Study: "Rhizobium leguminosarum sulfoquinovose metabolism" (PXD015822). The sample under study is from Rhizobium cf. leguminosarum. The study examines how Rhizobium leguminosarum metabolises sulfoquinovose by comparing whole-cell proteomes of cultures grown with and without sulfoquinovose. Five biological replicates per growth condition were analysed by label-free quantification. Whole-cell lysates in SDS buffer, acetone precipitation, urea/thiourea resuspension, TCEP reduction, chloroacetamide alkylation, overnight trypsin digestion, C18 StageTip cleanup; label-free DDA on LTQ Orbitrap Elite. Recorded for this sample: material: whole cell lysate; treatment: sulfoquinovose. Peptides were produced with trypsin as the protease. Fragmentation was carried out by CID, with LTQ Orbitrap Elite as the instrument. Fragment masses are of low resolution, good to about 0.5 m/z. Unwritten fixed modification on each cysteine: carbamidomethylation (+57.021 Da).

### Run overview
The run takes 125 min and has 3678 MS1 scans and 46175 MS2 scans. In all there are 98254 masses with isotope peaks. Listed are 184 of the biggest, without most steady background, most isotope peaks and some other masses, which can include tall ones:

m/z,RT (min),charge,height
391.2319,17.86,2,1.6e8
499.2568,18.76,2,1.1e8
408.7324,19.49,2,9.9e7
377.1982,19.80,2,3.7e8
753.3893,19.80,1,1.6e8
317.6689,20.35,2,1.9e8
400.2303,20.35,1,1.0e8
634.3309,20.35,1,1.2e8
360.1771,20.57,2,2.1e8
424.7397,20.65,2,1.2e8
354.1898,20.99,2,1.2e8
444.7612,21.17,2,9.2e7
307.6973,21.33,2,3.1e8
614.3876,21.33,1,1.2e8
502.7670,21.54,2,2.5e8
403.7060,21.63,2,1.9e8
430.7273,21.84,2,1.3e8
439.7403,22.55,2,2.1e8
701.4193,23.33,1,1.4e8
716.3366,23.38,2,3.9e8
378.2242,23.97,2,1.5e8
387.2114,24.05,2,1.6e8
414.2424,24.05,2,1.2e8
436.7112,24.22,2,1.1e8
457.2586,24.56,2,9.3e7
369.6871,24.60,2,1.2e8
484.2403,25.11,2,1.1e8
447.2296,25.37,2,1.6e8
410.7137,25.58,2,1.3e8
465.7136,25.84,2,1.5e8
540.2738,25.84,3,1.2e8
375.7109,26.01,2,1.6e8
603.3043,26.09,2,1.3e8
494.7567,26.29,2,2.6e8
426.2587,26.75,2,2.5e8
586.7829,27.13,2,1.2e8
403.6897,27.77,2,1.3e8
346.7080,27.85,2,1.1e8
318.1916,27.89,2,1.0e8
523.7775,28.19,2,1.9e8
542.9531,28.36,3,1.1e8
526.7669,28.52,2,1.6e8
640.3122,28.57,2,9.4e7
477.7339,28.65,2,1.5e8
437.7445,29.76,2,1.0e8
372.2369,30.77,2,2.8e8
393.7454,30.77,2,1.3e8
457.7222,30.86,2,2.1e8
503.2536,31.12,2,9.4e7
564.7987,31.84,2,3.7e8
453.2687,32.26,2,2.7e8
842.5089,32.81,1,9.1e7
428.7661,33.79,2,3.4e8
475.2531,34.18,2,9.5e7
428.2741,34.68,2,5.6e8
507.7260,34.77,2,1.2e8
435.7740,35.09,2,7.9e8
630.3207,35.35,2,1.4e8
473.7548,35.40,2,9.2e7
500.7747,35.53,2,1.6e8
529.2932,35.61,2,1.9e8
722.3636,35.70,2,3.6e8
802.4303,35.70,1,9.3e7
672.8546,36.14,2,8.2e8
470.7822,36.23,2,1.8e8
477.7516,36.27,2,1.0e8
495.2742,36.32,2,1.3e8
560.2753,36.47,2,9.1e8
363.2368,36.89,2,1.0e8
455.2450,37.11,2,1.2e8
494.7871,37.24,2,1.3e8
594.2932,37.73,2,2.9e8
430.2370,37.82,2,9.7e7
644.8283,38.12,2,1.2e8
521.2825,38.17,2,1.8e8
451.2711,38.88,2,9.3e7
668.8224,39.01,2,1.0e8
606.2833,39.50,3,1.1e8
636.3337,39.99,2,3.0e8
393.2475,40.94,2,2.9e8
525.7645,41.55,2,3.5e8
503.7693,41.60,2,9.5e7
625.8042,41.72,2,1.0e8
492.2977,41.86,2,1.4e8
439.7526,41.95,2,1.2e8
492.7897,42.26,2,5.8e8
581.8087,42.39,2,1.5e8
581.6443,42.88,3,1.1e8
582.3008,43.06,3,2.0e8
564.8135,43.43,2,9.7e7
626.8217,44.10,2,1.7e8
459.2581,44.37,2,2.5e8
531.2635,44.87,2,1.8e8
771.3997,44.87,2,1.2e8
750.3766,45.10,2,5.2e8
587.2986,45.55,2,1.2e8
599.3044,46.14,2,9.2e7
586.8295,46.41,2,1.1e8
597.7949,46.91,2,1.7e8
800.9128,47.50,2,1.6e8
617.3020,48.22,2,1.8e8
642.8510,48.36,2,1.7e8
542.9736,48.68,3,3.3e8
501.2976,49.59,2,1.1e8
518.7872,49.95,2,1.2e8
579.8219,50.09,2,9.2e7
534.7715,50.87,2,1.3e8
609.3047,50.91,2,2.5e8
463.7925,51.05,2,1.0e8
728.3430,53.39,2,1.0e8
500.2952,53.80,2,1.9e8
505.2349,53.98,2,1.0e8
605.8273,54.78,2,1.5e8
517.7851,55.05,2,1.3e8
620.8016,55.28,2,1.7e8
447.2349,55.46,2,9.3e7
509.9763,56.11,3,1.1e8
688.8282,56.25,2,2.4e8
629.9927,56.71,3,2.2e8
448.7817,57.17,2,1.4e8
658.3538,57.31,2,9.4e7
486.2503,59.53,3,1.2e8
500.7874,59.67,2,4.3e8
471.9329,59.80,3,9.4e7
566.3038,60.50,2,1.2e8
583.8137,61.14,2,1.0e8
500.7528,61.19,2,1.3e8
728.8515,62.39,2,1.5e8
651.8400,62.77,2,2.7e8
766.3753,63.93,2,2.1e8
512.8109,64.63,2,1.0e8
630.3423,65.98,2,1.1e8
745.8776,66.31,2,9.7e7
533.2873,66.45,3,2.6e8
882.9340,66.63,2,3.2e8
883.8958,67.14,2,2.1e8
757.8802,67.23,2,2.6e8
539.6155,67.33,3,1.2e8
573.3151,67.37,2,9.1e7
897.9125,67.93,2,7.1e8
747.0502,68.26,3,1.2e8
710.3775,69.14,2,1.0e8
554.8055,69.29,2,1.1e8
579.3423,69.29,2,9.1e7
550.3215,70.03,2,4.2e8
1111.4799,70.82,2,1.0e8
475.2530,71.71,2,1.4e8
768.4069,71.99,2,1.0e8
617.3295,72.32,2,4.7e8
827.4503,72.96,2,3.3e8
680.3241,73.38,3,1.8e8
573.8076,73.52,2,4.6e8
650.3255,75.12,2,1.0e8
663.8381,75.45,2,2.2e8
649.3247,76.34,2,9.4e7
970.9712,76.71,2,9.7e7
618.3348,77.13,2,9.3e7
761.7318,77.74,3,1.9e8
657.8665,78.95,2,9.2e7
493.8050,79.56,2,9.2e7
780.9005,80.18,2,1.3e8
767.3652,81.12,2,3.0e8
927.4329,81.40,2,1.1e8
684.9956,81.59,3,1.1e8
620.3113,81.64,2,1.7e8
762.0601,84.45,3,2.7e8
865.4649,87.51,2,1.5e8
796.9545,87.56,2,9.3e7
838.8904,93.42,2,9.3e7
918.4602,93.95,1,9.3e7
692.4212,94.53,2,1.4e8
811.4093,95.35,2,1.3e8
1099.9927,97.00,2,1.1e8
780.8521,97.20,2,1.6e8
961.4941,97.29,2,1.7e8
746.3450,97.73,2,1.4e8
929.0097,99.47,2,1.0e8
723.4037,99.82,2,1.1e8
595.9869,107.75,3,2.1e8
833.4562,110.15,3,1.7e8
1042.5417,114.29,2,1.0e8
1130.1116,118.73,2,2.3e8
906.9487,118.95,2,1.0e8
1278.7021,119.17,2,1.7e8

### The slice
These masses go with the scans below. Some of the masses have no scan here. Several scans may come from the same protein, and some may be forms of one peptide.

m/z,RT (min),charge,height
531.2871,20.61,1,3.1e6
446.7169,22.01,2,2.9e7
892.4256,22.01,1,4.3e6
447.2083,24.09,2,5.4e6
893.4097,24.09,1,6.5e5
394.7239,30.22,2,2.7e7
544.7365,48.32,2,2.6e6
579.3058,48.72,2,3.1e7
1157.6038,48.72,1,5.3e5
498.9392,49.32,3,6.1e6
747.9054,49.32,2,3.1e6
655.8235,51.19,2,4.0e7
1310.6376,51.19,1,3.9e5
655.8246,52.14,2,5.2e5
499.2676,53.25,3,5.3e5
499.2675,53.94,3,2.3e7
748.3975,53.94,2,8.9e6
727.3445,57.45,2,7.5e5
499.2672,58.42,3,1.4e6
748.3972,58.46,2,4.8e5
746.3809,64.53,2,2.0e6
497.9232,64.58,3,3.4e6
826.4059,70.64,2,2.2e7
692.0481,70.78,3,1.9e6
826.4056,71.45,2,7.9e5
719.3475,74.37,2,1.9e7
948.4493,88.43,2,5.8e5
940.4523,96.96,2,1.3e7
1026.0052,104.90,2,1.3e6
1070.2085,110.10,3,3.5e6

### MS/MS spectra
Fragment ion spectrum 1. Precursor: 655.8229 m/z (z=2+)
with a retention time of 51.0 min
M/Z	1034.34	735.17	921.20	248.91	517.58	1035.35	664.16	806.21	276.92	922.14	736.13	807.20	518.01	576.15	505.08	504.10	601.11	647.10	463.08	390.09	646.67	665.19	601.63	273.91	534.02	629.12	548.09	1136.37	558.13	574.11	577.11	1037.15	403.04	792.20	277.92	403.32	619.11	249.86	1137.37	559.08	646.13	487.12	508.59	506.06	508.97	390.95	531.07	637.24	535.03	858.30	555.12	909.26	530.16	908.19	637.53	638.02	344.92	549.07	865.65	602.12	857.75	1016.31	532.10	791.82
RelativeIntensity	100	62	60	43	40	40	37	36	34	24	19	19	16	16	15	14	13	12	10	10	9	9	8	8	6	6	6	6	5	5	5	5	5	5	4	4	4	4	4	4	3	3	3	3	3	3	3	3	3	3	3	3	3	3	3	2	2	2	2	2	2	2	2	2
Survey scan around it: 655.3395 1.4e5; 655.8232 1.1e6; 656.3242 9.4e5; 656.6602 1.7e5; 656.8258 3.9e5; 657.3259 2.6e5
What each peak is: y2 +VR at 273.91; y3 +E at 403.04; y4 +T at 504.10; y5 +C at 664.16; y6 +A at 735.17; y7 +A at 806.21; y8 +D at 921.20; y9 +L at 1034.34; y9 2+ at 517.58; y10 2+ +I at 574.11; b2 +YI at 276.92; b3 +L at 390.09; b4 +D at 505.08; b5 +A at 576.15; b8 +ACT at 908.19; b10 +EV at 1136.37; y5-H2O at 646.13; y9-H2O at 1016.31; b5-H2O at 558.13; b6-H2O at 629.12; a2 at 248.91; precursor-H2O 2+ at 646.67; b3 M+1 at 390.95; b4 M+1 at 506.06; b5 M+1 at 577.11; y5 M+1 at 665.19; y6 M+1 at 736.13; y8 M+1 at 922.14; y9 M+1 at 1035.35; b10 M+1 at 1137.37
Best hit: YILDAACTEVR (99%)

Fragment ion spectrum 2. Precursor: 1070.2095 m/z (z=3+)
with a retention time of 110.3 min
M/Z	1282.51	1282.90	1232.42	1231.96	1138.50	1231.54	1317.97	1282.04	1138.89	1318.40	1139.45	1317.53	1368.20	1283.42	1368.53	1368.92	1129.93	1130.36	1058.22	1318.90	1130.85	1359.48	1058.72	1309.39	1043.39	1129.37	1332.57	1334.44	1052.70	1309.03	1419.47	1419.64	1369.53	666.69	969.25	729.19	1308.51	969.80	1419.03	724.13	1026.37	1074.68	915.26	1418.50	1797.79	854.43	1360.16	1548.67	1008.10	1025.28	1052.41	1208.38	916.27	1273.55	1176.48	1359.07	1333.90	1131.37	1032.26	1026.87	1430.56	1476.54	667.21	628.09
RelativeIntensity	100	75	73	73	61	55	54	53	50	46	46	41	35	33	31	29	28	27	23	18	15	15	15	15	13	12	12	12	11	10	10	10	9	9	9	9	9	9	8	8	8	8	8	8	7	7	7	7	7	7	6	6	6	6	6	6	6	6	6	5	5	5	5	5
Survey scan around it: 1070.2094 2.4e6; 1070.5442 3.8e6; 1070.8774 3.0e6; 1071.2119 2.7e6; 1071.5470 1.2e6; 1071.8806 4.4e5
What each peak is: y11 at 1176.48; y12 +R at 1332.57; y12 2+ at 667.21; y15 2+ +FLD at 854.43; y17 2+ +TE at 969.80; y18 2+ +L at 1026.37; y19 2+ +P at 1074.68; y20 2+ +Q at 1138.50; y21 2+ +W at 1231.96; y22 2+ +T at 1282.51; y23 2+ +A at 1317.97; y24 2+ +T at 1368.20; y25 2+ +T at 1419.03; y26 2+ +D at 1476.54; y24-H2O 2+ at 1359.48; b10-H2O at 1043.39; b24 2+ or y23-H2O 2+ at 1309.03
Best hit: LGSDTTATWQPLTEFLDRPSISQALEFGK (99%)

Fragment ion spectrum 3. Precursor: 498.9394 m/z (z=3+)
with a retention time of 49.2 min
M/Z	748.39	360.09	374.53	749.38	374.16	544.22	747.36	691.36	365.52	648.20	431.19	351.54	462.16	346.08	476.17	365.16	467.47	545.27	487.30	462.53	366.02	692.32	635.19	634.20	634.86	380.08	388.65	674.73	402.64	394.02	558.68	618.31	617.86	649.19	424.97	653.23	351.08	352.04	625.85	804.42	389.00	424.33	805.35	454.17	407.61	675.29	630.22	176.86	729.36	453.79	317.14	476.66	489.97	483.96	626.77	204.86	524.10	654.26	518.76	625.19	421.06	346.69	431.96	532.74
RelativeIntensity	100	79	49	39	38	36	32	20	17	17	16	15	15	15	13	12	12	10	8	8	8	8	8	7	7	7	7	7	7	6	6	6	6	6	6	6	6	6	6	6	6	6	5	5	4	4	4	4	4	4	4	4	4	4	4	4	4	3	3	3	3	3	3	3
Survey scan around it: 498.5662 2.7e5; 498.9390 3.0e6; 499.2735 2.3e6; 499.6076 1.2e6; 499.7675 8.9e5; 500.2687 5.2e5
What each peak is: y3 +AVK at 317.14; y4 +N at 431.19; y5 +L at 544.22; y6 +F at 691.36; y6 2+ at 346.08; y7 +G at 748.39; y8 2+ +V at 424.33; b3 +IEH at 380.08; b6 +PNG at 648.20; b7 +V at 747.36; b7 2+ at 374.16; b8 +G at 804.42; b8 2+ at 402.64; b9 2+ +F at 476.17; b10 2+ +L at 532.74; b6-H2O at 630.22; b7-H2O at 729.36; b7-H2O 2+ at 365.16; b9-H2O 2+ at 467.47; y5 M+1 at 545.27; b6 M+1 at 649.19; y6 M+1 at 692.32; y7 M+1 at 749.38
Best hit: IEHPNGVGFLNAVK (99%)

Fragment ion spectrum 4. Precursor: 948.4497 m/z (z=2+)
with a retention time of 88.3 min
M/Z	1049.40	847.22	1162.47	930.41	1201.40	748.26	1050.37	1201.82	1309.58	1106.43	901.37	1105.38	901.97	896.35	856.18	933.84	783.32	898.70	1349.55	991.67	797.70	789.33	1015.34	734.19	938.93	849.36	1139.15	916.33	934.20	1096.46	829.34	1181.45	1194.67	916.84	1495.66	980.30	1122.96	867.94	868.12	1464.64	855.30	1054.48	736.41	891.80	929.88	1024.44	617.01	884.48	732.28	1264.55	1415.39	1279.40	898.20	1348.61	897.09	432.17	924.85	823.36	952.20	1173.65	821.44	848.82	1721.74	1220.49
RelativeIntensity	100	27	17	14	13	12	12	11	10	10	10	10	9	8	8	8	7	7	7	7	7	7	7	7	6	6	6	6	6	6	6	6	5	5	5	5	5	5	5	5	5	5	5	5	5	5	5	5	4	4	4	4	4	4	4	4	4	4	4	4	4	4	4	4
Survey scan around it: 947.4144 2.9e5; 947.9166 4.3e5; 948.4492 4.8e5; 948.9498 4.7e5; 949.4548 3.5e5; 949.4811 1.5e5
What each peak is: y4 at 432.17; y8 at 732.28; y9 +G at 789.33; y11 +PY at 1049.40; y12 +I at 1162.47; y13 +M(ox) at 1309.58; y14 +W at 1495.66; y14 2+ at 748.26; b6 at 734.19; b7 +I at 847.22; b14 at 1464.64; b17 +LSG at 1721.74; b7-H2O at 829.34; a8 at 916.33; y11 M+1 at 1050.37
Best hit: DGEVWM(ox)IPYGGTAALSGR (99%)

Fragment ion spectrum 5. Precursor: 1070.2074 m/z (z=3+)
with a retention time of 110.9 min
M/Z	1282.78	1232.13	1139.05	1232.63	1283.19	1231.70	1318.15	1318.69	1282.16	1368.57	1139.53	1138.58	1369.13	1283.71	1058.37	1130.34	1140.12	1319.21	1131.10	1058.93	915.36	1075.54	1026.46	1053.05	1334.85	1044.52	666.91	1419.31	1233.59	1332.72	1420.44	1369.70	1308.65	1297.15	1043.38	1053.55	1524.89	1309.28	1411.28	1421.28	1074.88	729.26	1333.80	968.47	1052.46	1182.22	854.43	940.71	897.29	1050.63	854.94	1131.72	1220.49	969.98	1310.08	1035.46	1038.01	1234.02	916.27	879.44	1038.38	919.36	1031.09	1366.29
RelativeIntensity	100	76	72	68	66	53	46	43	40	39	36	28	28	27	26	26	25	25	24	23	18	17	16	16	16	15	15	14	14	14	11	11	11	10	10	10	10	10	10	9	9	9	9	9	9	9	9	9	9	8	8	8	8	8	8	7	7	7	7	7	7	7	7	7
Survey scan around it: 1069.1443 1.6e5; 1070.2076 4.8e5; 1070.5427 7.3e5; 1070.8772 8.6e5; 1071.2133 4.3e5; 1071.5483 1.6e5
Same precursor as scan 2. The peaks in common include that scan's y12 2+, y15 2+, y17 2+, y19 2+, y21 2+, y22 2+, y23 2+ and y24 2+.
What each peak is: y8 at 879.44; y12 at 1332.72; y12 2+ at 666.91; y15 2+ +FLD at 854.43; y16 2+ +E at 919.36; y17 2+ +T at 969.98; y19 2+ +PL at 1074.88; y20 2+ +Q at 1139.05; y21 2+ +W at 1232.13; y22 2+ +T at 1282.16; y23 2+ +A at 1318.15; y24 2+ +T at 1368.57; b8-H2O at 729.26; b9-H2O at 915.36; b10-H2O at 1043.38; b10-NH3 at 1044.52; b24 2+ or y23-H2O 2+ at 1308.65; b9-H2O M+1 at 916.27; y12 M+1 at 1333.80
Best hit: LGSDTTATWQPLTEFLDRPSISQALEFGK (90%)

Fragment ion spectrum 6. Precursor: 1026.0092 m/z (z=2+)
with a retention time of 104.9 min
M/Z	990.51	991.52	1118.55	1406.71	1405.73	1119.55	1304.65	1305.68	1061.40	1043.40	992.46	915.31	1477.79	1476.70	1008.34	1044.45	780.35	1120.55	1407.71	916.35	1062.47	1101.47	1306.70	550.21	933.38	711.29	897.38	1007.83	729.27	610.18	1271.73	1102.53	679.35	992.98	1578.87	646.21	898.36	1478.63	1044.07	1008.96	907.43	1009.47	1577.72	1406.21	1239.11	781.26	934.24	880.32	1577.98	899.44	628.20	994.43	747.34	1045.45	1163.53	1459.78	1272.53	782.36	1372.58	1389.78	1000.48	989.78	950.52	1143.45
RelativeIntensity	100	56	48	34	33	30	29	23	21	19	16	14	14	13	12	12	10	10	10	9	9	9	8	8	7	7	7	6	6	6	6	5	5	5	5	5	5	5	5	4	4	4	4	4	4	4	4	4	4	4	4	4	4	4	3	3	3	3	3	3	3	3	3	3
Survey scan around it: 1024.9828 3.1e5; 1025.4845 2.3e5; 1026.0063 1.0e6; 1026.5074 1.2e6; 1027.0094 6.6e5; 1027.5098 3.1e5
What each peak is: y4 at 550.21; y5 +E at 679.35; y6 +T at 780.35; y8 +PL at 990.51; y9 +Q at 1118.55; y10 +W at 1304.65; y11 +T at 1405.73; y12 +A at 1476.70; y13 +T at 1577.72; y15 2+ +DT at 897.38; b7 at 646.21; b8 +T at 747.34; b9 +W at 933.38; b10 +Q at 1061.40; b12 +PL at 1271.73; b13 +T at 1372.58; y9-NH3 at 1101.47; y12-NH3 at 1459.78; b7-H2O at 628.20; b8-H2O at 729.27; b9-H2O at 915.31; b10-H2O at 1043.40; y6 M+1 at 781.26; b9-H2O M+1 at 916.35; b9 M+1 at 934.24; y8 M+1 at 991.52; b10 M+1 at 1062.47; y9-NH3 M+1 at 1102.53; y9 M+1 at 1119.55; b12 M+1 at 1272.53; y10 M+1 at 1305.68; y12 M+1 at 1477.79
Best hit: LGSDTTATWQPLTEFLDR (99%)

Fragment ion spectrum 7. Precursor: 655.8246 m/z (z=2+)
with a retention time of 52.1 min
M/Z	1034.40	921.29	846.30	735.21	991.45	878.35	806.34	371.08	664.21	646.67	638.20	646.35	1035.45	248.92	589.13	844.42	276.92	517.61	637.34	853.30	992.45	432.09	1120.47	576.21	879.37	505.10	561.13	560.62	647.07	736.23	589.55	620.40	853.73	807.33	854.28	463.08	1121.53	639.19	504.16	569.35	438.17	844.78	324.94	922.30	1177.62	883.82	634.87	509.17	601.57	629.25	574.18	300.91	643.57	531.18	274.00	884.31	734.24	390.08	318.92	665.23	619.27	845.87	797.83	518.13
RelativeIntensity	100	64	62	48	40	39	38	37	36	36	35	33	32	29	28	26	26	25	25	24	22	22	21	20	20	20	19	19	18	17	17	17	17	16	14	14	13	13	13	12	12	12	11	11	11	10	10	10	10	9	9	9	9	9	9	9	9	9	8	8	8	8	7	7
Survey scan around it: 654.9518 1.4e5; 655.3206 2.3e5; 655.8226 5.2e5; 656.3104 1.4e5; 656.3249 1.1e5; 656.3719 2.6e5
The same precursor as scan 1. The peaks in common include scan 1's y2, y4, y5, y6, y7, y8, y9 and y10 2+.
What each peak is: y2 +VR at 274.00; y4 +TE at 504.16; y5 +C at 664.21; y6 +A at 735.21; y7 +A at 806.34; y8 +D at 921.29; y9 +L at 1034.40; y9 2+ at 518.13; y10 2+ +I at 574.18; b2 +YI at 276.92; b3 +L at 390.08; b4 +D at 505.10; b5 +A at 576.21; b6-H2O at 629.25; a6 at 619.27; precursor-H2O 2+ at 646.67; y5 M+1 at 665.23; y6 M+1 at 736.23; y8 M+1 at 922.30; y9 M+1 at 1035.45
Best hit: YILDAACTEVR (99%)

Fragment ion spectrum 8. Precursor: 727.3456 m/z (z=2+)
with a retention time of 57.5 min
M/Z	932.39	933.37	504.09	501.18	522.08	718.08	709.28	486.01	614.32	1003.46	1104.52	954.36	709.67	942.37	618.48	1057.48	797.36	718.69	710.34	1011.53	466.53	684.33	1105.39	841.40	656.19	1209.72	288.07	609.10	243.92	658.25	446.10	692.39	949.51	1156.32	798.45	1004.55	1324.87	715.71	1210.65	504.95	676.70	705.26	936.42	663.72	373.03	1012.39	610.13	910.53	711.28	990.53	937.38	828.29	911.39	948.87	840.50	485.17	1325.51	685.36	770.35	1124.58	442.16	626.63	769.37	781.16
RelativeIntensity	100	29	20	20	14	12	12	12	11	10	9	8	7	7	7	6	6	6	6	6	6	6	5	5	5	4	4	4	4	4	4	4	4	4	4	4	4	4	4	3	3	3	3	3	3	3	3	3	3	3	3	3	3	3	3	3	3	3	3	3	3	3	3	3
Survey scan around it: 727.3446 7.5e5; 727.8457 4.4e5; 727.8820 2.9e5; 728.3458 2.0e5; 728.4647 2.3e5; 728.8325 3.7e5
What each peak is: y2 +LR at 288.07; y8 at 932.39; y9 +A at 1003.46; y10 +T at 1104.52; b5 at 522.08; y6-NH3 at 705.26; b5-H2O at 504.09; precursor-H2O 2+ at 718.08; b5-H2O M+1 at 504.95; y8 M+1 at 933.37; y9 M+1 at 1004.55; y10 M+1 at 1105.39
Best hit: SMMTAPIAM(ox)TDLR (99%)

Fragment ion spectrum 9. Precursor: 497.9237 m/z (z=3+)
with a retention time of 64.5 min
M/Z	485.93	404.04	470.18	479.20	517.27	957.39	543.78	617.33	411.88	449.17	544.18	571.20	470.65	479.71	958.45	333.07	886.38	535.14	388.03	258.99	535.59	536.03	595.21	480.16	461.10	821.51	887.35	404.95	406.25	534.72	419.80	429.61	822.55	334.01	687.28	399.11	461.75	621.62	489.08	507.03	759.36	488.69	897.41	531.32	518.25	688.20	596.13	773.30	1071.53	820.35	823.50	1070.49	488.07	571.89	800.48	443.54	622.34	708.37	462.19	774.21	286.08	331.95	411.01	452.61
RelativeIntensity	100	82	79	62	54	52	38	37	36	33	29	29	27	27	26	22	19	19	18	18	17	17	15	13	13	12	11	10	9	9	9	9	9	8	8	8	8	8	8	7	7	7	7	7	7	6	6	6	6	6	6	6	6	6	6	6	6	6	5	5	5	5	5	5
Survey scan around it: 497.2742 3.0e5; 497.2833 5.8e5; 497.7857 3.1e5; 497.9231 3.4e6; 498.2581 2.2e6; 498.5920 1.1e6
What each peak is: y3 +TGR at 333.07; y4 +A at 404.04; y5 +I at 517.27; y8 2+ +HLA at 419.80; y9 2+ +T at 470.18; y10 2+ +F at 543.78; y11 2+ +F at 617.33; y11 3+ at 411.88; b2 +EE at 258.99; b7 2+ at 452.61; b8 2+ +A at 488.07; y8-H2O at 820.35; y10-H2O 2+ at 534.72; b3-H2O at 388.03; b6-H2O at 773.30; b7-H2O at 886.38; b8-H2O at 957.39; b8-H2O 2+ at 479.20; b9-H2O at 1070.49; b10-H2O 2+ or y6-NH3 at 571.20; y4 M+1 at 404.95; y5 M+1 at 518.25; b7-H2O M+1 at 887.35; b8-H2O M+1 at 958.45
Best hit: EEFFTHLAIATGR (99%)

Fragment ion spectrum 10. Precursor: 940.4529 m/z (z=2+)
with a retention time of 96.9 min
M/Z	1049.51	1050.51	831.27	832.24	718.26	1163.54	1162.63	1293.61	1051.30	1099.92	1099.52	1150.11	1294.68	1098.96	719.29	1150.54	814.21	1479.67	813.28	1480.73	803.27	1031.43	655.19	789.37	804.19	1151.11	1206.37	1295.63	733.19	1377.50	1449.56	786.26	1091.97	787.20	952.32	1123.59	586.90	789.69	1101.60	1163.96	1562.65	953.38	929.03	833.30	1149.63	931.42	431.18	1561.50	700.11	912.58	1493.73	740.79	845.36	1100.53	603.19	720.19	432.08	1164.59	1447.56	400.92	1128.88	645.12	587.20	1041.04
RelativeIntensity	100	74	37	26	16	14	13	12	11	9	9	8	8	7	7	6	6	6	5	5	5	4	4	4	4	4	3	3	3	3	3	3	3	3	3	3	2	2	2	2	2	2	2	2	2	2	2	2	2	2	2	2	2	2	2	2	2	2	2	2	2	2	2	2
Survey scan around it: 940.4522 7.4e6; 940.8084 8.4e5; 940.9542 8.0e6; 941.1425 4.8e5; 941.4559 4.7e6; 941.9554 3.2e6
Relative to scan 4, the neutral mass is about 15.99 Da lighter. Shared peaks include scan 4's y9, y11 and y12. Shifted by that mass: scan 4's b6 to 718.26, b7 to 831.27, y13 to 1293.61, y14 to 1479.67.
What each peak is: y9 at 789.37; y11 +PY at 1049.51; y12 +I at 1162.63; y13 +M at 1293.61; y14 +W at 1479.67; b5 at 587.20; b6 +M at 718.26; b7 +I at 831.27; b13 at 1377.50; y11-H2O at 1031.43; b7-H2O at 813.28; a7 at 803.27; precursor-H2O 2+ at 931.42; b6 M+1 at 719.29; y11 M+1 at 1050.51; y13 M+1 at 1294.68; y14 M+1 at 1480.73
Best hit: DGEVWMIPYGGTAALSGR (99%)

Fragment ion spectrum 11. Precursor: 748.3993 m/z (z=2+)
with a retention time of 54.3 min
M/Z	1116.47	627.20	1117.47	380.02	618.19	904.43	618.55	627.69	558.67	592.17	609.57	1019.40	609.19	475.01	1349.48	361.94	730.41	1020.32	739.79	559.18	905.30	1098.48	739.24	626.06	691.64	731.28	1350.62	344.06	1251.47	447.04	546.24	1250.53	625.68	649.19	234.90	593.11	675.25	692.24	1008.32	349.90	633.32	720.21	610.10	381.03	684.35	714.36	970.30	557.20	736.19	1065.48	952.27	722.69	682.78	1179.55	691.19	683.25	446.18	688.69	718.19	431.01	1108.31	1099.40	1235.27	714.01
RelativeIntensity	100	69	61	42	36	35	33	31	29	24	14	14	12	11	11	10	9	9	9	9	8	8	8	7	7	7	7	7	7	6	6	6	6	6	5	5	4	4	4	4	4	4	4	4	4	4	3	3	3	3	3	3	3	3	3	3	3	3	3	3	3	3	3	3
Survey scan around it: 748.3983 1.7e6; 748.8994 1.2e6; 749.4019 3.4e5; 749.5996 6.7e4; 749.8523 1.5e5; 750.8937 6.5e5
Compared with scan 3, the neutral mass is about 0.99 Da heavier. The peaks in common include that scan's b3, y4 and y6.
What each peak is: y4 at 431.01; y6 +FL at 691.19; y9 +GVG at 904.43; y10 +N(deam) at 1019.40; y11 +P at 1116.47; y11 2+ at 558.67; y12 2+ +H at 627.20; b3 +IEH at 380.02; b5 +PN(deam) at 592.17; b6 +G at 649.19; b9 +VGF at 952.27; b10 +L at 1065.48; b11 +N at 1179.55; b12 +A at 1250.53; b13 +V at 1349.48; y11-H2O at 1098.48; b3-H2O at 361.94; a7 at 720.21; y7-H2O or b7-H2O at 730.41; precursor-H2O 2+ at 739.24; b3 M+1 at 381.03; b5 M+1 at 593.11; y9 M+1 at 905.30; y10 M+1 at 1020.32; y11 M+1 at 1117.47; b13 M+1 at 1350.62
Best hit: IEHPN(deam)GVGFLNAVK (99%)

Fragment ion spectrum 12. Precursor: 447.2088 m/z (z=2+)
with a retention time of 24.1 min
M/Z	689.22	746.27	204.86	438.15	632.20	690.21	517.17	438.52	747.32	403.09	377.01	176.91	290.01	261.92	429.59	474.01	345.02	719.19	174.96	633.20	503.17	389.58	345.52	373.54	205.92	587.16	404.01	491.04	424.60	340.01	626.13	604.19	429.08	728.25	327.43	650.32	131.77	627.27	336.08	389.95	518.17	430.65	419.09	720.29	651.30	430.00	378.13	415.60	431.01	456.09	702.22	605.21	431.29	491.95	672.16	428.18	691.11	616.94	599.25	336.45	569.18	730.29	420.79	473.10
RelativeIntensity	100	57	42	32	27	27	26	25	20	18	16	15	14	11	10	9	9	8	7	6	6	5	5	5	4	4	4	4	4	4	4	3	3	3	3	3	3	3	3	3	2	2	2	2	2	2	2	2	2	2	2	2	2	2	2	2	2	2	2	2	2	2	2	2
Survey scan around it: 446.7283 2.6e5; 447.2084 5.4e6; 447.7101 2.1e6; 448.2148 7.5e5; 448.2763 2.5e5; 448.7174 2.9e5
What each peak is: y1 +R at 174.96; y2 +D at 290.01; y3 +L at 403.09; y4 +N at 517.17; y5 +N(deam) at 632.20; y6 +G at 689.22; y6 2+ at 345.02; y7 +G at 746.27; y7 2+ at 373.54; b2 +FG at 204.86; b3 +G at 261.92; b4 +N(deam) at 377.01; b5 +N at 491.04; b6 +L at 604.19; b7 +D at 719.19; y7-H2O at 728.25; b5-H2O at 473.10; b5-NH3 at 474.01; b6-NH3 at 587.16; b7-NH3 at 702.22; a2 at 176.91; precursor-H2O 2+ at 438.15; b4 M+1 at 378.13; y3 M+1 at 404.01; y4 M+1 at 518.17; y5 M+1 at 633.20; y6 M+1 at 690.21; b7 M+1 at 720.29; y7 M+1 at 747.32
Best hit: FGGN(deam)NLDR (90%); FGGNN(deam)LDR (10%)
The peaks do not settle the modification site.

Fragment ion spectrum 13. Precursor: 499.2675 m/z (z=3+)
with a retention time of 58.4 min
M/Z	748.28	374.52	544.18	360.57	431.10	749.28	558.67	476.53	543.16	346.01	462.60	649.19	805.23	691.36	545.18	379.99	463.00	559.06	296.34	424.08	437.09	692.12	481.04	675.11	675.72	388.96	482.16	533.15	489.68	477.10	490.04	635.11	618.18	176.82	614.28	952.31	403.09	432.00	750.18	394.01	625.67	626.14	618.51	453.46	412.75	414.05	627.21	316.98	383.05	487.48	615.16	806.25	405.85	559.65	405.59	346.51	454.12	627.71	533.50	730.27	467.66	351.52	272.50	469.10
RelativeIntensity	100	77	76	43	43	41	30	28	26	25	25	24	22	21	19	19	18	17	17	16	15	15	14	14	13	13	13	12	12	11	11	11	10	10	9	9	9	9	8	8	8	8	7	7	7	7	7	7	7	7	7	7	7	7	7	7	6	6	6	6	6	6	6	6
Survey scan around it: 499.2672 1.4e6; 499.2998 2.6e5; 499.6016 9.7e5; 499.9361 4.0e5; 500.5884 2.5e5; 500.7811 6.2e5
Same neutral mass as scan 11, in a different charge state, but 4 min later. The peaks in common include that scan's b3, b6, b9, y4, y6 and y11 2+.
What each peak is: y3 +AVK at 316.98; y4 +N at 431.10; y5 +L at 544.18; y5 2+ at 272.50; y6 +F at 691.36; y7 +G at 748.28; y8 2+ +V at 424.08; y11 2+ +PN(deam)G at 558.67; y12 2+ +H at 627.71; b3 +IEH at 379.99; b4 +P at 477.10; b6 +N(deam)G at 649.19; b8 +VG at 805.23; b8 2+ at 403.09; b9 +F at 952.31; b9 2+ at 476.53; b10 2+ +L at 533.15; b12 2+ +NA at 625.67; b13 2+ +V at 675.11; y4-NH3 at 414.05; b8-H2O 2+ at 394.01; b9-H2O 2+ at 467.66; b7 2+ or y7 2+ at 374.52; y4 M+1 at 432.00; y5 M+1 at 545.18; y7 M+1 at 749.28; b8 M+1 at 806.25
Best hit: IEHPN(deam)GVGFLNAVK (95%)

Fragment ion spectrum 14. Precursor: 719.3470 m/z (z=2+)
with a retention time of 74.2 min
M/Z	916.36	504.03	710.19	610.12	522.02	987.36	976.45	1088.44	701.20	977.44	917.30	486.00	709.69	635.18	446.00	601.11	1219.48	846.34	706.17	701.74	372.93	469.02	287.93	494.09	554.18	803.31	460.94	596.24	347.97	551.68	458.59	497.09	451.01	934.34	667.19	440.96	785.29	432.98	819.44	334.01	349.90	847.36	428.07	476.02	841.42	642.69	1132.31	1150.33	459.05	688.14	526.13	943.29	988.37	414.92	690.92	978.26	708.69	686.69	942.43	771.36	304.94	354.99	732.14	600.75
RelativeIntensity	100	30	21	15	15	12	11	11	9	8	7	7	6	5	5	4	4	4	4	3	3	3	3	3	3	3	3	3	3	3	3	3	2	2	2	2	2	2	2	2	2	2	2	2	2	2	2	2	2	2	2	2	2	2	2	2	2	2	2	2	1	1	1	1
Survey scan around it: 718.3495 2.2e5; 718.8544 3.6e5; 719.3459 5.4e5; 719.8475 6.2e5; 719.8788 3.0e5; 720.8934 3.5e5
Against scan 8, this peptide measures about 16.00 Da lighter. The peaks in common include scan 8's b5 and y2. Moved by the same mass: that scan's y8 to 916.36, y9 to 987.36, y10 to 1088.44.
What each peak is: y2 +LR at 287.93; y5 +MTD at 635.18; y6 +A at 706.17; y8 +PI at 916.36; y8 2+ at 458.59; y9 +A at 987.36; y10 +T at 1088.44; y11 +M at 1219.48; y11 2+ at 610.12; b3 +SMM at 349.90; b4 +T at 451.01; b5 +A at 522.02; b8 +PIA at 803.31; b9 +M at 934.34; b11 +TD at 1150.33; b4-H2O at 432.98; b5-H2O at 504.03; b6-H2O at 601.11; b8-H2O at 785.29; precursor-H2O 2+ at 710.19; y8 M+1 at 917.30; y9 M+1 at 988.37
Best hit: SMMTAPIAMTDLR (99%)

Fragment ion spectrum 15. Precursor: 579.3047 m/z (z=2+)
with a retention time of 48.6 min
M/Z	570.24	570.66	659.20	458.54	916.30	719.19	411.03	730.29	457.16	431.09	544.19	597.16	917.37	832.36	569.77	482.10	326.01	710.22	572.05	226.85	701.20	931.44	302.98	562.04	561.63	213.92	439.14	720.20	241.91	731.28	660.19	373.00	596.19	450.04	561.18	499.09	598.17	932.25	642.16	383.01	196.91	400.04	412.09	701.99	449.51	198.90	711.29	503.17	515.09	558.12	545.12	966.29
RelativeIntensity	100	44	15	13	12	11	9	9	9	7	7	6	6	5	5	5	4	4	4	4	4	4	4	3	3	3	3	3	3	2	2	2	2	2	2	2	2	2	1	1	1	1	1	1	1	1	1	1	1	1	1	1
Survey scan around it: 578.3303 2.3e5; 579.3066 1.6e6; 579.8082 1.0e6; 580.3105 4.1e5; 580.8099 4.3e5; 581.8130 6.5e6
What each peak is: y2 +QR at 302.98; y3 +Q at 431.09; y4 +L at 544.19; y5 +D at 659.20; y6 +A at 730.29; y7 +W at 916.30; y7 2+ at 458.54; b2 +QI at 241.91; b4 +WA at 499.09; b3-NH3 at 411.03; b4-NH3 at 482.10; b5-H2O at 596.19; b5-NH3 at 597.16; b6-NH3 at 710.22; precursor-H2O 2+ at 570.24; b3-NH3 M+1 at 412.09; y4 M+1 at 545.12; b5-NH3 M+1 at 598.17; y5 M+1 at 660.19; b6-NH3 M+1 at 711.29; y6 M+1 at 731.28; y7 M+1 at 917.37
Best hit: QIWADLQQR (99%)

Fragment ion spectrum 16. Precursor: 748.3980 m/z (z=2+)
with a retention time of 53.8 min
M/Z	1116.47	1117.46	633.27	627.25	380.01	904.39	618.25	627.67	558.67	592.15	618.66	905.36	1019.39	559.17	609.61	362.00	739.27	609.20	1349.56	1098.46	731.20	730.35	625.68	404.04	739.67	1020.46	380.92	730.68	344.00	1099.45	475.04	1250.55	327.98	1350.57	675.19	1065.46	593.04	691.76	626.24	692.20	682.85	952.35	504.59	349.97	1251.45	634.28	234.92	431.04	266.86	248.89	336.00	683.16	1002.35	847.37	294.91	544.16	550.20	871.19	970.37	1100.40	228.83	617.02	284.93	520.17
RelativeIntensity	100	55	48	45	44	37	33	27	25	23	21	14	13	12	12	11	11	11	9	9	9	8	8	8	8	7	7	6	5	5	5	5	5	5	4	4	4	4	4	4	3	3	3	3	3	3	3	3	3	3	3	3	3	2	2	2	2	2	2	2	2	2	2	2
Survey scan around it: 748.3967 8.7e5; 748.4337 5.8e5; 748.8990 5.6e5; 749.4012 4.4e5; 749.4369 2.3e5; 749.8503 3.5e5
The same neutral mass as scan 13, at another charge, but 5 min earlier. The peaks in common include scan 13's b3, b9, b12 2+, y4, y5, y11 2+ and y12 2+.
What each peak is: y4 at 431.04; y5 +L at 544.16; y8 +VGF at 847.37; y9 +G at 904.39; y10 +N(deam) at 1019.39; y11 +P at 1116.47; y11 2+ at 558.67; y12 2+ +H at 627.25; y13 2+ +E at 691.76; b3 +IEH at 380.01; b5 +PN(deam) at 592.15; b9 at 952.35; b10 +L at 1065.46; b12 +NA at 1250.55; b12 2+ at 625.68; b13 +V at 1349.56; y10-NH3 at 1002.35; y11-H2O at 1098.46; b3-H2O at 362.00; b7-NH3 at 731.20; y7-H2O or b7-H2O at 730.35; precursor-H2O 2+ at 739.27; b3 M+1 at 380.92; b5 M+1 at 593.04; y9 M+1 at 905.36; y10 M+1 at 1020.46; y11 M+1 at 1117.46; b12 M+1 at 1251.45; b13 M+1 at 1350.57
Best hit: IEHPN(deam)GVGFLNAVK (98%)

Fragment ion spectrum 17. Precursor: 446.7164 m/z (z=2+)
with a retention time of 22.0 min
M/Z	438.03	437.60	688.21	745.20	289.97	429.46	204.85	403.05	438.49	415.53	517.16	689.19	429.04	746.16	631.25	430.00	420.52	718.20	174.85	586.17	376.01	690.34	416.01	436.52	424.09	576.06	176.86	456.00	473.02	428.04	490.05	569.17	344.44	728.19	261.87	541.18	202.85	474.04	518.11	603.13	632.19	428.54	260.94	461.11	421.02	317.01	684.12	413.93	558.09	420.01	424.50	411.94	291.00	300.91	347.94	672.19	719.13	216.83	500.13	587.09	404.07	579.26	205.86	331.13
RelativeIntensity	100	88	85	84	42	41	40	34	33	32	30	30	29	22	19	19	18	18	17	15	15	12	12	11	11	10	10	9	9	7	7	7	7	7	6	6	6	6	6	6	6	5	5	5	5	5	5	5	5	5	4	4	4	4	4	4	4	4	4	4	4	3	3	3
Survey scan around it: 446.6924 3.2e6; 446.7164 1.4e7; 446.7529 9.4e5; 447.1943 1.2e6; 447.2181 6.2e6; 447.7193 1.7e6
Relative to scan 12, the neutral mass is about 0.98 Da lighter. Shared peaks include scan 12's b2, y1, y2, y3 and y4.
What each peak is: y1 +R at 174.85; y2 +D at 289.97; y3 +L at 403.05; y4 +N at 517.16; y5 +N at 631.25; y6 +G at 688.21; y7 +G at 745.20; b2 +FG at 204.85; b4 +GN at 376.01; b5 +N at 490.05; b6 +L at 603.13; b7 +D at 718.20; y4-NH3 at 500.13; y7-NH3 at 728.19; b5-NH3 at 473.02; b6-NH3 at 586.17; a2 at 176.86; precursor-H2O 2+ at 438.03; y3 M+1 at 404.07; y4 M+1 at 518.11; b6-NH3 M+1 at 587.09; y5 M+1 at 632.19; y6 M+1 at 689.19; b7 M+1 at 719.13; y7 M+1 at 746.16
Best hit: FGGNNLDR (99%)

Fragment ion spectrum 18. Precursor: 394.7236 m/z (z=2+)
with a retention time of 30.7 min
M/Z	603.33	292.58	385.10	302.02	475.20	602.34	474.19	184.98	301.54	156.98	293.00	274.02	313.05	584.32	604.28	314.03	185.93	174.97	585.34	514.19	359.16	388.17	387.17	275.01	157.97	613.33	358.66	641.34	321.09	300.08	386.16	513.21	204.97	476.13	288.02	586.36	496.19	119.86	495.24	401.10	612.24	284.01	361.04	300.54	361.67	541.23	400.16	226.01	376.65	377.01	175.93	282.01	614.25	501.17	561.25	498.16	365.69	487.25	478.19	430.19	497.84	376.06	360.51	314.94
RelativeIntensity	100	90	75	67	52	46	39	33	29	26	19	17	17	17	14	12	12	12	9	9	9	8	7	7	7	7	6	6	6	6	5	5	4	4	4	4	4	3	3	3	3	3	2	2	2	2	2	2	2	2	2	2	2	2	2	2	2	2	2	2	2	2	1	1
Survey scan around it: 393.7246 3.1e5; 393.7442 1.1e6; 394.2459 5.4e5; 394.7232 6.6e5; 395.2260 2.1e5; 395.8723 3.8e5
What each peak is: y1 +R at 174.97; y2 +L at 288.02; y3 +A at 359.16; y5 +PQ at 584.32; y5 2+ at 292.58; y6 +G at 641.34; b2 +FG at 204.97; b3 +P at 302.02; y1-H2O at 156.98; b3-H2O at 284.01; a3 at 274.02
Best hit: FGPQALR (80%); FGPQAIR (20%)
These differ only by I and L, which have the same mass.

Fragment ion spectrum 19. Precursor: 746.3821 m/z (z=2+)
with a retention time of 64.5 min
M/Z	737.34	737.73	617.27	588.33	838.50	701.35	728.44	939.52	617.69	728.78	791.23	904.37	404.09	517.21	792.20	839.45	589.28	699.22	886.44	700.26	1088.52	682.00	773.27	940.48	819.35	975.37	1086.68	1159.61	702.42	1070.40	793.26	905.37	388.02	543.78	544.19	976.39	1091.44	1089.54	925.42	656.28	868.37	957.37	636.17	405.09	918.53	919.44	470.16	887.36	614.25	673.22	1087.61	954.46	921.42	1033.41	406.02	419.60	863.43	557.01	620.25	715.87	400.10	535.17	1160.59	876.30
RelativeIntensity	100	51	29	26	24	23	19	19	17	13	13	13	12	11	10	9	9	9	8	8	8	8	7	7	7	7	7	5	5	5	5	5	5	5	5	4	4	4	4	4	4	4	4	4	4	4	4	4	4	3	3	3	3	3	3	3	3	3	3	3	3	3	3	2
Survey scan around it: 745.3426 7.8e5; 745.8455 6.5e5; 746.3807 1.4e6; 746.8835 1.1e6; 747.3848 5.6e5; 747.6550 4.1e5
Same neutral mass as scan 9, in a different charge state and at about the same time. Shared peaks include that scan's y4, y5, y10 2+ and y11 2+.
What each peak is: y4 at 404.09; y5 +I at 517.21; y6 +A at 588.33; y7 +L at 701.35; y8 +H at 838.50; y9 +T at 939.52; y10 2+ +F at 543.78; y11 2+ +F at 617.27; b6 at 791.23; b7 +L at 904.37; b8 +A at 975.37; b9 +I at 1088.52; b10 +A at 1159.61; y9-H2O at 921.42; b3-H2O at 388.02; b4-H2O at 535.17; b5-H2O at 636.17; b6-H2O at 773.27; b7-H2O at 886.44; b8-H2O at 957.37; b9-H2O at 1070.40; precursor-H2O 2+ at 737.34; y4 M+1 at 405.09; y6 M+1 at 589.28; y7 M+1 at 702.42; y8 M+1 at 839.45; b7-H2O M+1 at 887.36; b7 M+1 at 905.37; y9 M+1 at 940.48; b8 M+1 at 976.39; b9 M+1 at 1089.54; b10 M+1 at 1160.59
Best hit: EEFFTHLAIATGR (99%)

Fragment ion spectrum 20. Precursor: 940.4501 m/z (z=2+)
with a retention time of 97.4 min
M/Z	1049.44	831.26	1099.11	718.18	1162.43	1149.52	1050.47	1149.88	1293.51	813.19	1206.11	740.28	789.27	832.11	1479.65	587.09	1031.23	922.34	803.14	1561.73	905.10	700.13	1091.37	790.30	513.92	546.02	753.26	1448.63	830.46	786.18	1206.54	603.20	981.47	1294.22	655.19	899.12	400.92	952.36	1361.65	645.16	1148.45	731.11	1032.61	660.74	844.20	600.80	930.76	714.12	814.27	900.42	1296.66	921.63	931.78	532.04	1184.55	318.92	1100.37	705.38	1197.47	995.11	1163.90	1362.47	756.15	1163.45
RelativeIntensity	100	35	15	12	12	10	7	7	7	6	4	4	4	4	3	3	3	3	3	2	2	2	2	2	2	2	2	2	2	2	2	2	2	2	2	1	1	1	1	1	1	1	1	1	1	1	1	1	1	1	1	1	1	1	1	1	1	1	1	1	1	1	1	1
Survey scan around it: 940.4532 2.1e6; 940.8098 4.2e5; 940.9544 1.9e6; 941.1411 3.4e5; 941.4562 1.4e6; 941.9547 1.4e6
Same precursor as scan 10. The peaks in common include that scan's b5, b6, b7, y9, y11, y12, y13 and y14.
What each peak is: y9 at 789.27; y11 +PY at 1049.44; y12 +I at 1162.43; y13 +M at 1293.51; y14 +W at 1479.65; y14 2+ at 740.28; b5 at 587.09; b6 +M at 718.18; b7 +I at 831.26; b9 +PY at 1091.37; b6-H2O at 700.13; b7-H2O at 813.19; a7 at 803.14; y9 M+1 at 790.30; b7-H2O M+1 at 814.27; b7 M+1 at 832.11; y11 M+1 at 1050.47; y12 M+1 at 1163.45
Best hit: DGEVWMIPYGGTAALSGR (99%)

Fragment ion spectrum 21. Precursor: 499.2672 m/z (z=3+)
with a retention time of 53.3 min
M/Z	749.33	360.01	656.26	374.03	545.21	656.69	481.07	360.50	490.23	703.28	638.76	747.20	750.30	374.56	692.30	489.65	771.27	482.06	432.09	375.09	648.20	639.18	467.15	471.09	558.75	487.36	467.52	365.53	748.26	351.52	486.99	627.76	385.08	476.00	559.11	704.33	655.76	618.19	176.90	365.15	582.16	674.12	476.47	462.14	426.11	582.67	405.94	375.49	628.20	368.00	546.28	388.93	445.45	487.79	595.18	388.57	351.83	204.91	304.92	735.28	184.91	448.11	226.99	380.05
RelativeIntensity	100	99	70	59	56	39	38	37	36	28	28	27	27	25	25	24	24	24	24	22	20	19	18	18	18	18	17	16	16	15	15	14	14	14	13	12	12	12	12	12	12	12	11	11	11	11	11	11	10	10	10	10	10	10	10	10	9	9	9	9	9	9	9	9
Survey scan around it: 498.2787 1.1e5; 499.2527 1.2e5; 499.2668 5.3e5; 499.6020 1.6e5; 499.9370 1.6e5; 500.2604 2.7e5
Against scan 3, the neutral mass is about 0.98 Da heavier. Shared peaks include that scan's b3, b6, b7 and b7 2+.
What each peak is: y4 at 432.09; y5 +L at 545.21; y6 +F at 692.30; y7 +G at 749.33; y11 2+ at 558.75; b3 +IEH at 380.05; b6 +PNG at 648.20; b7 +V at 747.20; b7 2+ at 374.03; y5 M+1 at 546.28; b7 M+1 at 748.26; y7 M+1 at 750.30
Best hit: IEHPNGVGFLN(deam)AVK (95%)

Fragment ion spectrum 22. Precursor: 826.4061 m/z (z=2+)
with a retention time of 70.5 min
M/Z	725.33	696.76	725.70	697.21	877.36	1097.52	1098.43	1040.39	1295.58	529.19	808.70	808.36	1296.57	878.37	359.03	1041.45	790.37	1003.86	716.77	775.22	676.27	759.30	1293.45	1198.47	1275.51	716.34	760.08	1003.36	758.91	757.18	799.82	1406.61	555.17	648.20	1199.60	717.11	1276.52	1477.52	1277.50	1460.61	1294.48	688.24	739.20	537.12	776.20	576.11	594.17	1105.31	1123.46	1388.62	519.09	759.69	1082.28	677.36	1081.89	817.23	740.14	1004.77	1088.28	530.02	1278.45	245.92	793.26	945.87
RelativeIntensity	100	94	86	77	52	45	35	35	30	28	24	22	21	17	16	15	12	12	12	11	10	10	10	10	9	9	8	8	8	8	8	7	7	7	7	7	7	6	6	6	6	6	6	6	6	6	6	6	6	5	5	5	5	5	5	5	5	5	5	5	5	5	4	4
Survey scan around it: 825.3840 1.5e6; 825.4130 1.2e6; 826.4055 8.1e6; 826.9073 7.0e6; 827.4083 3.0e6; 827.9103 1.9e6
What each peak is: y2 +AR at 245.92; y3 +L at 359.03; y5 +GL at 529.19; y6 +F at 676.27; y7 +N at 790.37; y8 +S at 877.36; y9 +Y at 1040.39; y10 +G at 1097.52; y11 +T at 1198.47; y12 +P at 1295.58; y12 2+ at 648.20; y13 2+ +P at 696.76; y14 2+ +G at 725.33; b6 at 555.17; b8 +GY at 775.22; b11 +SNF at 1123.46; b13 +GL at 1293.45; b14 +L at 1406.61; b15 +A at 1477.52; y14-H2O 2+ at 716.34; b6-H2O at 537.12; b7-H2O at 594.17; b8-H2O at 757.18; b11-H2O at 1105.31; b13-H2O at 1275.51; b14-H2O at 1388.62; b15-NH3 at 1460.61; precursor-H2O 2+ at 817.23; y5 M+1 at 530.02; y6 M+1 at 677.36; b8 M+1 at 776.20; y8 M+1 at 878.37; y9 M+1 at 1041.45; y10 M+1 at 1098.43; y11 M+1 at 1199.60; b13 M+1 at 1294.48; y12 M+1 at 1296.57
Best hit: SDGPPTGYSNFGLLAR (99%)

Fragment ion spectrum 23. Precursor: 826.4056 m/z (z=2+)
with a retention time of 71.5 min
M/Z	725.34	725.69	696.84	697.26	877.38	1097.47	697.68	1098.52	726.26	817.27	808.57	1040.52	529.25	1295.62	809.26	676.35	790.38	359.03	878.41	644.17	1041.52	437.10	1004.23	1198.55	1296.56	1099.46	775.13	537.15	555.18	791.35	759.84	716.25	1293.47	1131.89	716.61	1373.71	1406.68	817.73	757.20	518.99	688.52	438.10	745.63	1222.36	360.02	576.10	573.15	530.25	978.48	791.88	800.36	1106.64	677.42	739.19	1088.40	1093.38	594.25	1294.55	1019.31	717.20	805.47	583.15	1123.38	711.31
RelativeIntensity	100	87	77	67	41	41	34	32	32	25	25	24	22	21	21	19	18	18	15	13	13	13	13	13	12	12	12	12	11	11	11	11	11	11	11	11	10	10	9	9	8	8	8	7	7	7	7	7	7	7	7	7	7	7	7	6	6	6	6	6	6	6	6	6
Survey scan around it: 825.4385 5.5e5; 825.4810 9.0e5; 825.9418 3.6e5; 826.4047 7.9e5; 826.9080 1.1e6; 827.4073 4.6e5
The same precursor as scan 22. The peaks in common include that scan's y7, y8, y9, y10, y11, y12, y13 2+ and y14 2+.
What each peak is: y3 +LAR at 359.03; y5 +GL at 529.25; y6 +F at 676.35; y7 +N at 790.38; y8 +S at 877.38; y9 +Y at 1040.52; y10 +G at 1097.47; y11 +T at 1198.55; y12 +P at 1295.62; y13 2+ +P at 696.84; y14 2+ +G at 725.34; b6 at 555.18; b8 +GY at 775.13; b11 +SNF at 1123.38; b13 +GL at 1293.47; b14 +L at 1406.68; b5-NH3 at 437.10; b6-H2O at 537.15; b7-H2O at 594.25; b8-H2O at 757.20; precursor-H2O 2+ at 817.27; y5 M+1 at 530.25; y6 M+1 at 677.42; y7 M+1 at 791.35; y8 M+1 at 878.41; y9 M+1 at 1041.52; y10 M+1 at 1098.52; b13 M+1 at 1294.55; y12 M+1 at 1296.56
Best hit: SDGPPTGYSNFGLLAR (99%)

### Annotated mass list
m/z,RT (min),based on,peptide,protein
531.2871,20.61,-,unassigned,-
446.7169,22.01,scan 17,FGGNNLDR,NAD(P)-binding protein (A0A7M3DJ47)
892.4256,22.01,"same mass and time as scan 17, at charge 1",FGGNNLDR,NAD(P)-binding protein (A0A7M3DJ47)
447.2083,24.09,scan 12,FGGN(deam)NLDR (site uncertain),NAD(P)-binding protein (A0A7M3DJ47)
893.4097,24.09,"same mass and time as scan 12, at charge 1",FGGN(deam)NLDR (site uncertain),NAD(P)-binding protein (A0A7M3DJ47)
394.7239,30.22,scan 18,FGPQALR (I or L uncertain),NAD(P)-binding protein (A0A7M3DJ47)
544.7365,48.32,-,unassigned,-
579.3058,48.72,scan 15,QIWADLQQR,NAD(P)-binding protein (A0A7M3DJ47)
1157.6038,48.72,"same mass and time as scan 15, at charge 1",QIWADLQQR,NAD(P)-binding protein (A0A7M3DJ47)
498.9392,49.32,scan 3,IEHPNGVGFLNAVK,NAD(P)-binding protein (A0A7M3DJ47)
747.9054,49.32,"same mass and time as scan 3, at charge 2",IEHPNGVGFLNAVK,NAD(P)-binding protein (A0A7M3DJ47)
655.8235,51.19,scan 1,YILDAACTEVR,NAD(P)-binding protein (A0A7M3DJ47)
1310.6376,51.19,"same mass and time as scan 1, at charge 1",YILDAACTEVR,NAD(P)-binding protein (A0A7M3DJ47)
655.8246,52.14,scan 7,YILDAACTEVR,NAD(P)-binding protein (A0A7M3DJ47)
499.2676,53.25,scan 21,IEHPNGVGFLN(deam)AVK,NAD(P)-binding protein (A0A7M3DJ47)
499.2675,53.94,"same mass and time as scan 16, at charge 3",IEHPN(deam)GVGFLNAVK,NAD(P)-binding protein (A0A7M3DJ47)
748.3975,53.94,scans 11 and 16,IEHPN(deam)GVGFLNAVK,NAD(P)-binding protein (A0A7M3DJ47)
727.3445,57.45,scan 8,SMMTAPIAM(ox)TDLR,NAD(P)-binding protein (A0A7M3DJ47)
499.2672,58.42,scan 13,IEHPN(deam)GVGFLNAVK,NAD(P)-binding protein (A0A7M3DJ47)
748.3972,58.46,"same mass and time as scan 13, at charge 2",IEHPN(deam)GVGFLNAVK,NAD(P)-binding protein (A0A7M3DJ47)
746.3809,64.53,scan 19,EEFFTHLAIATGR,NAD(P)-binding protein (A0A7M3DJ47)
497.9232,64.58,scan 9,EEFFTHLAIATGR,NAD(P)-binding protein (A0A7M3DJ47)
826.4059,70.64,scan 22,SDGPPTGYSNFGLLAR,NAD(P)-binding protein (A0A7M3DJ47)
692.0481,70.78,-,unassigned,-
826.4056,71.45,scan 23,SDGPPTGYSNFGLLAR,NAD(P)-binding protein (A0A7M3DJ47)
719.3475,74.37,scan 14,SMMTAPIAMTDLR,NAD(P)-binding protein (A0A7M3DJ47)
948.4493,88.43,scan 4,DGEVWM(ox)IPYGGTAALSGR,NAD(P)-binding protein (A0A7M3DJ47)
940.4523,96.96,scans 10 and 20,DGEVWMIPYGGTAALSGR,NAD(P)-binding protein (A0A7M3DJ47)
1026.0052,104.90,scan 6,LGSDTTATWQPLTEFLDR,NAD(P)-binding protein (A0A7M3DJ47)
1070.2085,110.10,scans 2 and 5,LGSDTTATWQPLTEFLDRPSISQALEFGK,NAD(P)-binding protein (A0A7M3DJ47)

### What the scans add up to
- Scans 1, 2, 3, 4, 5, 6, 7, 8, 9, 10, 11, 12, 13, 14, 15, 16, 17, 18, 19, 20, 21, 22 and 23: 11 peptides of NAD(P)-binding protein (ELH90_35455, A0A7M3DJ47, Rhizobium leguminosarum). These scans cover residues 175-207, 214-227, 233-243, 250-291 and 294-331 of its 453 residues.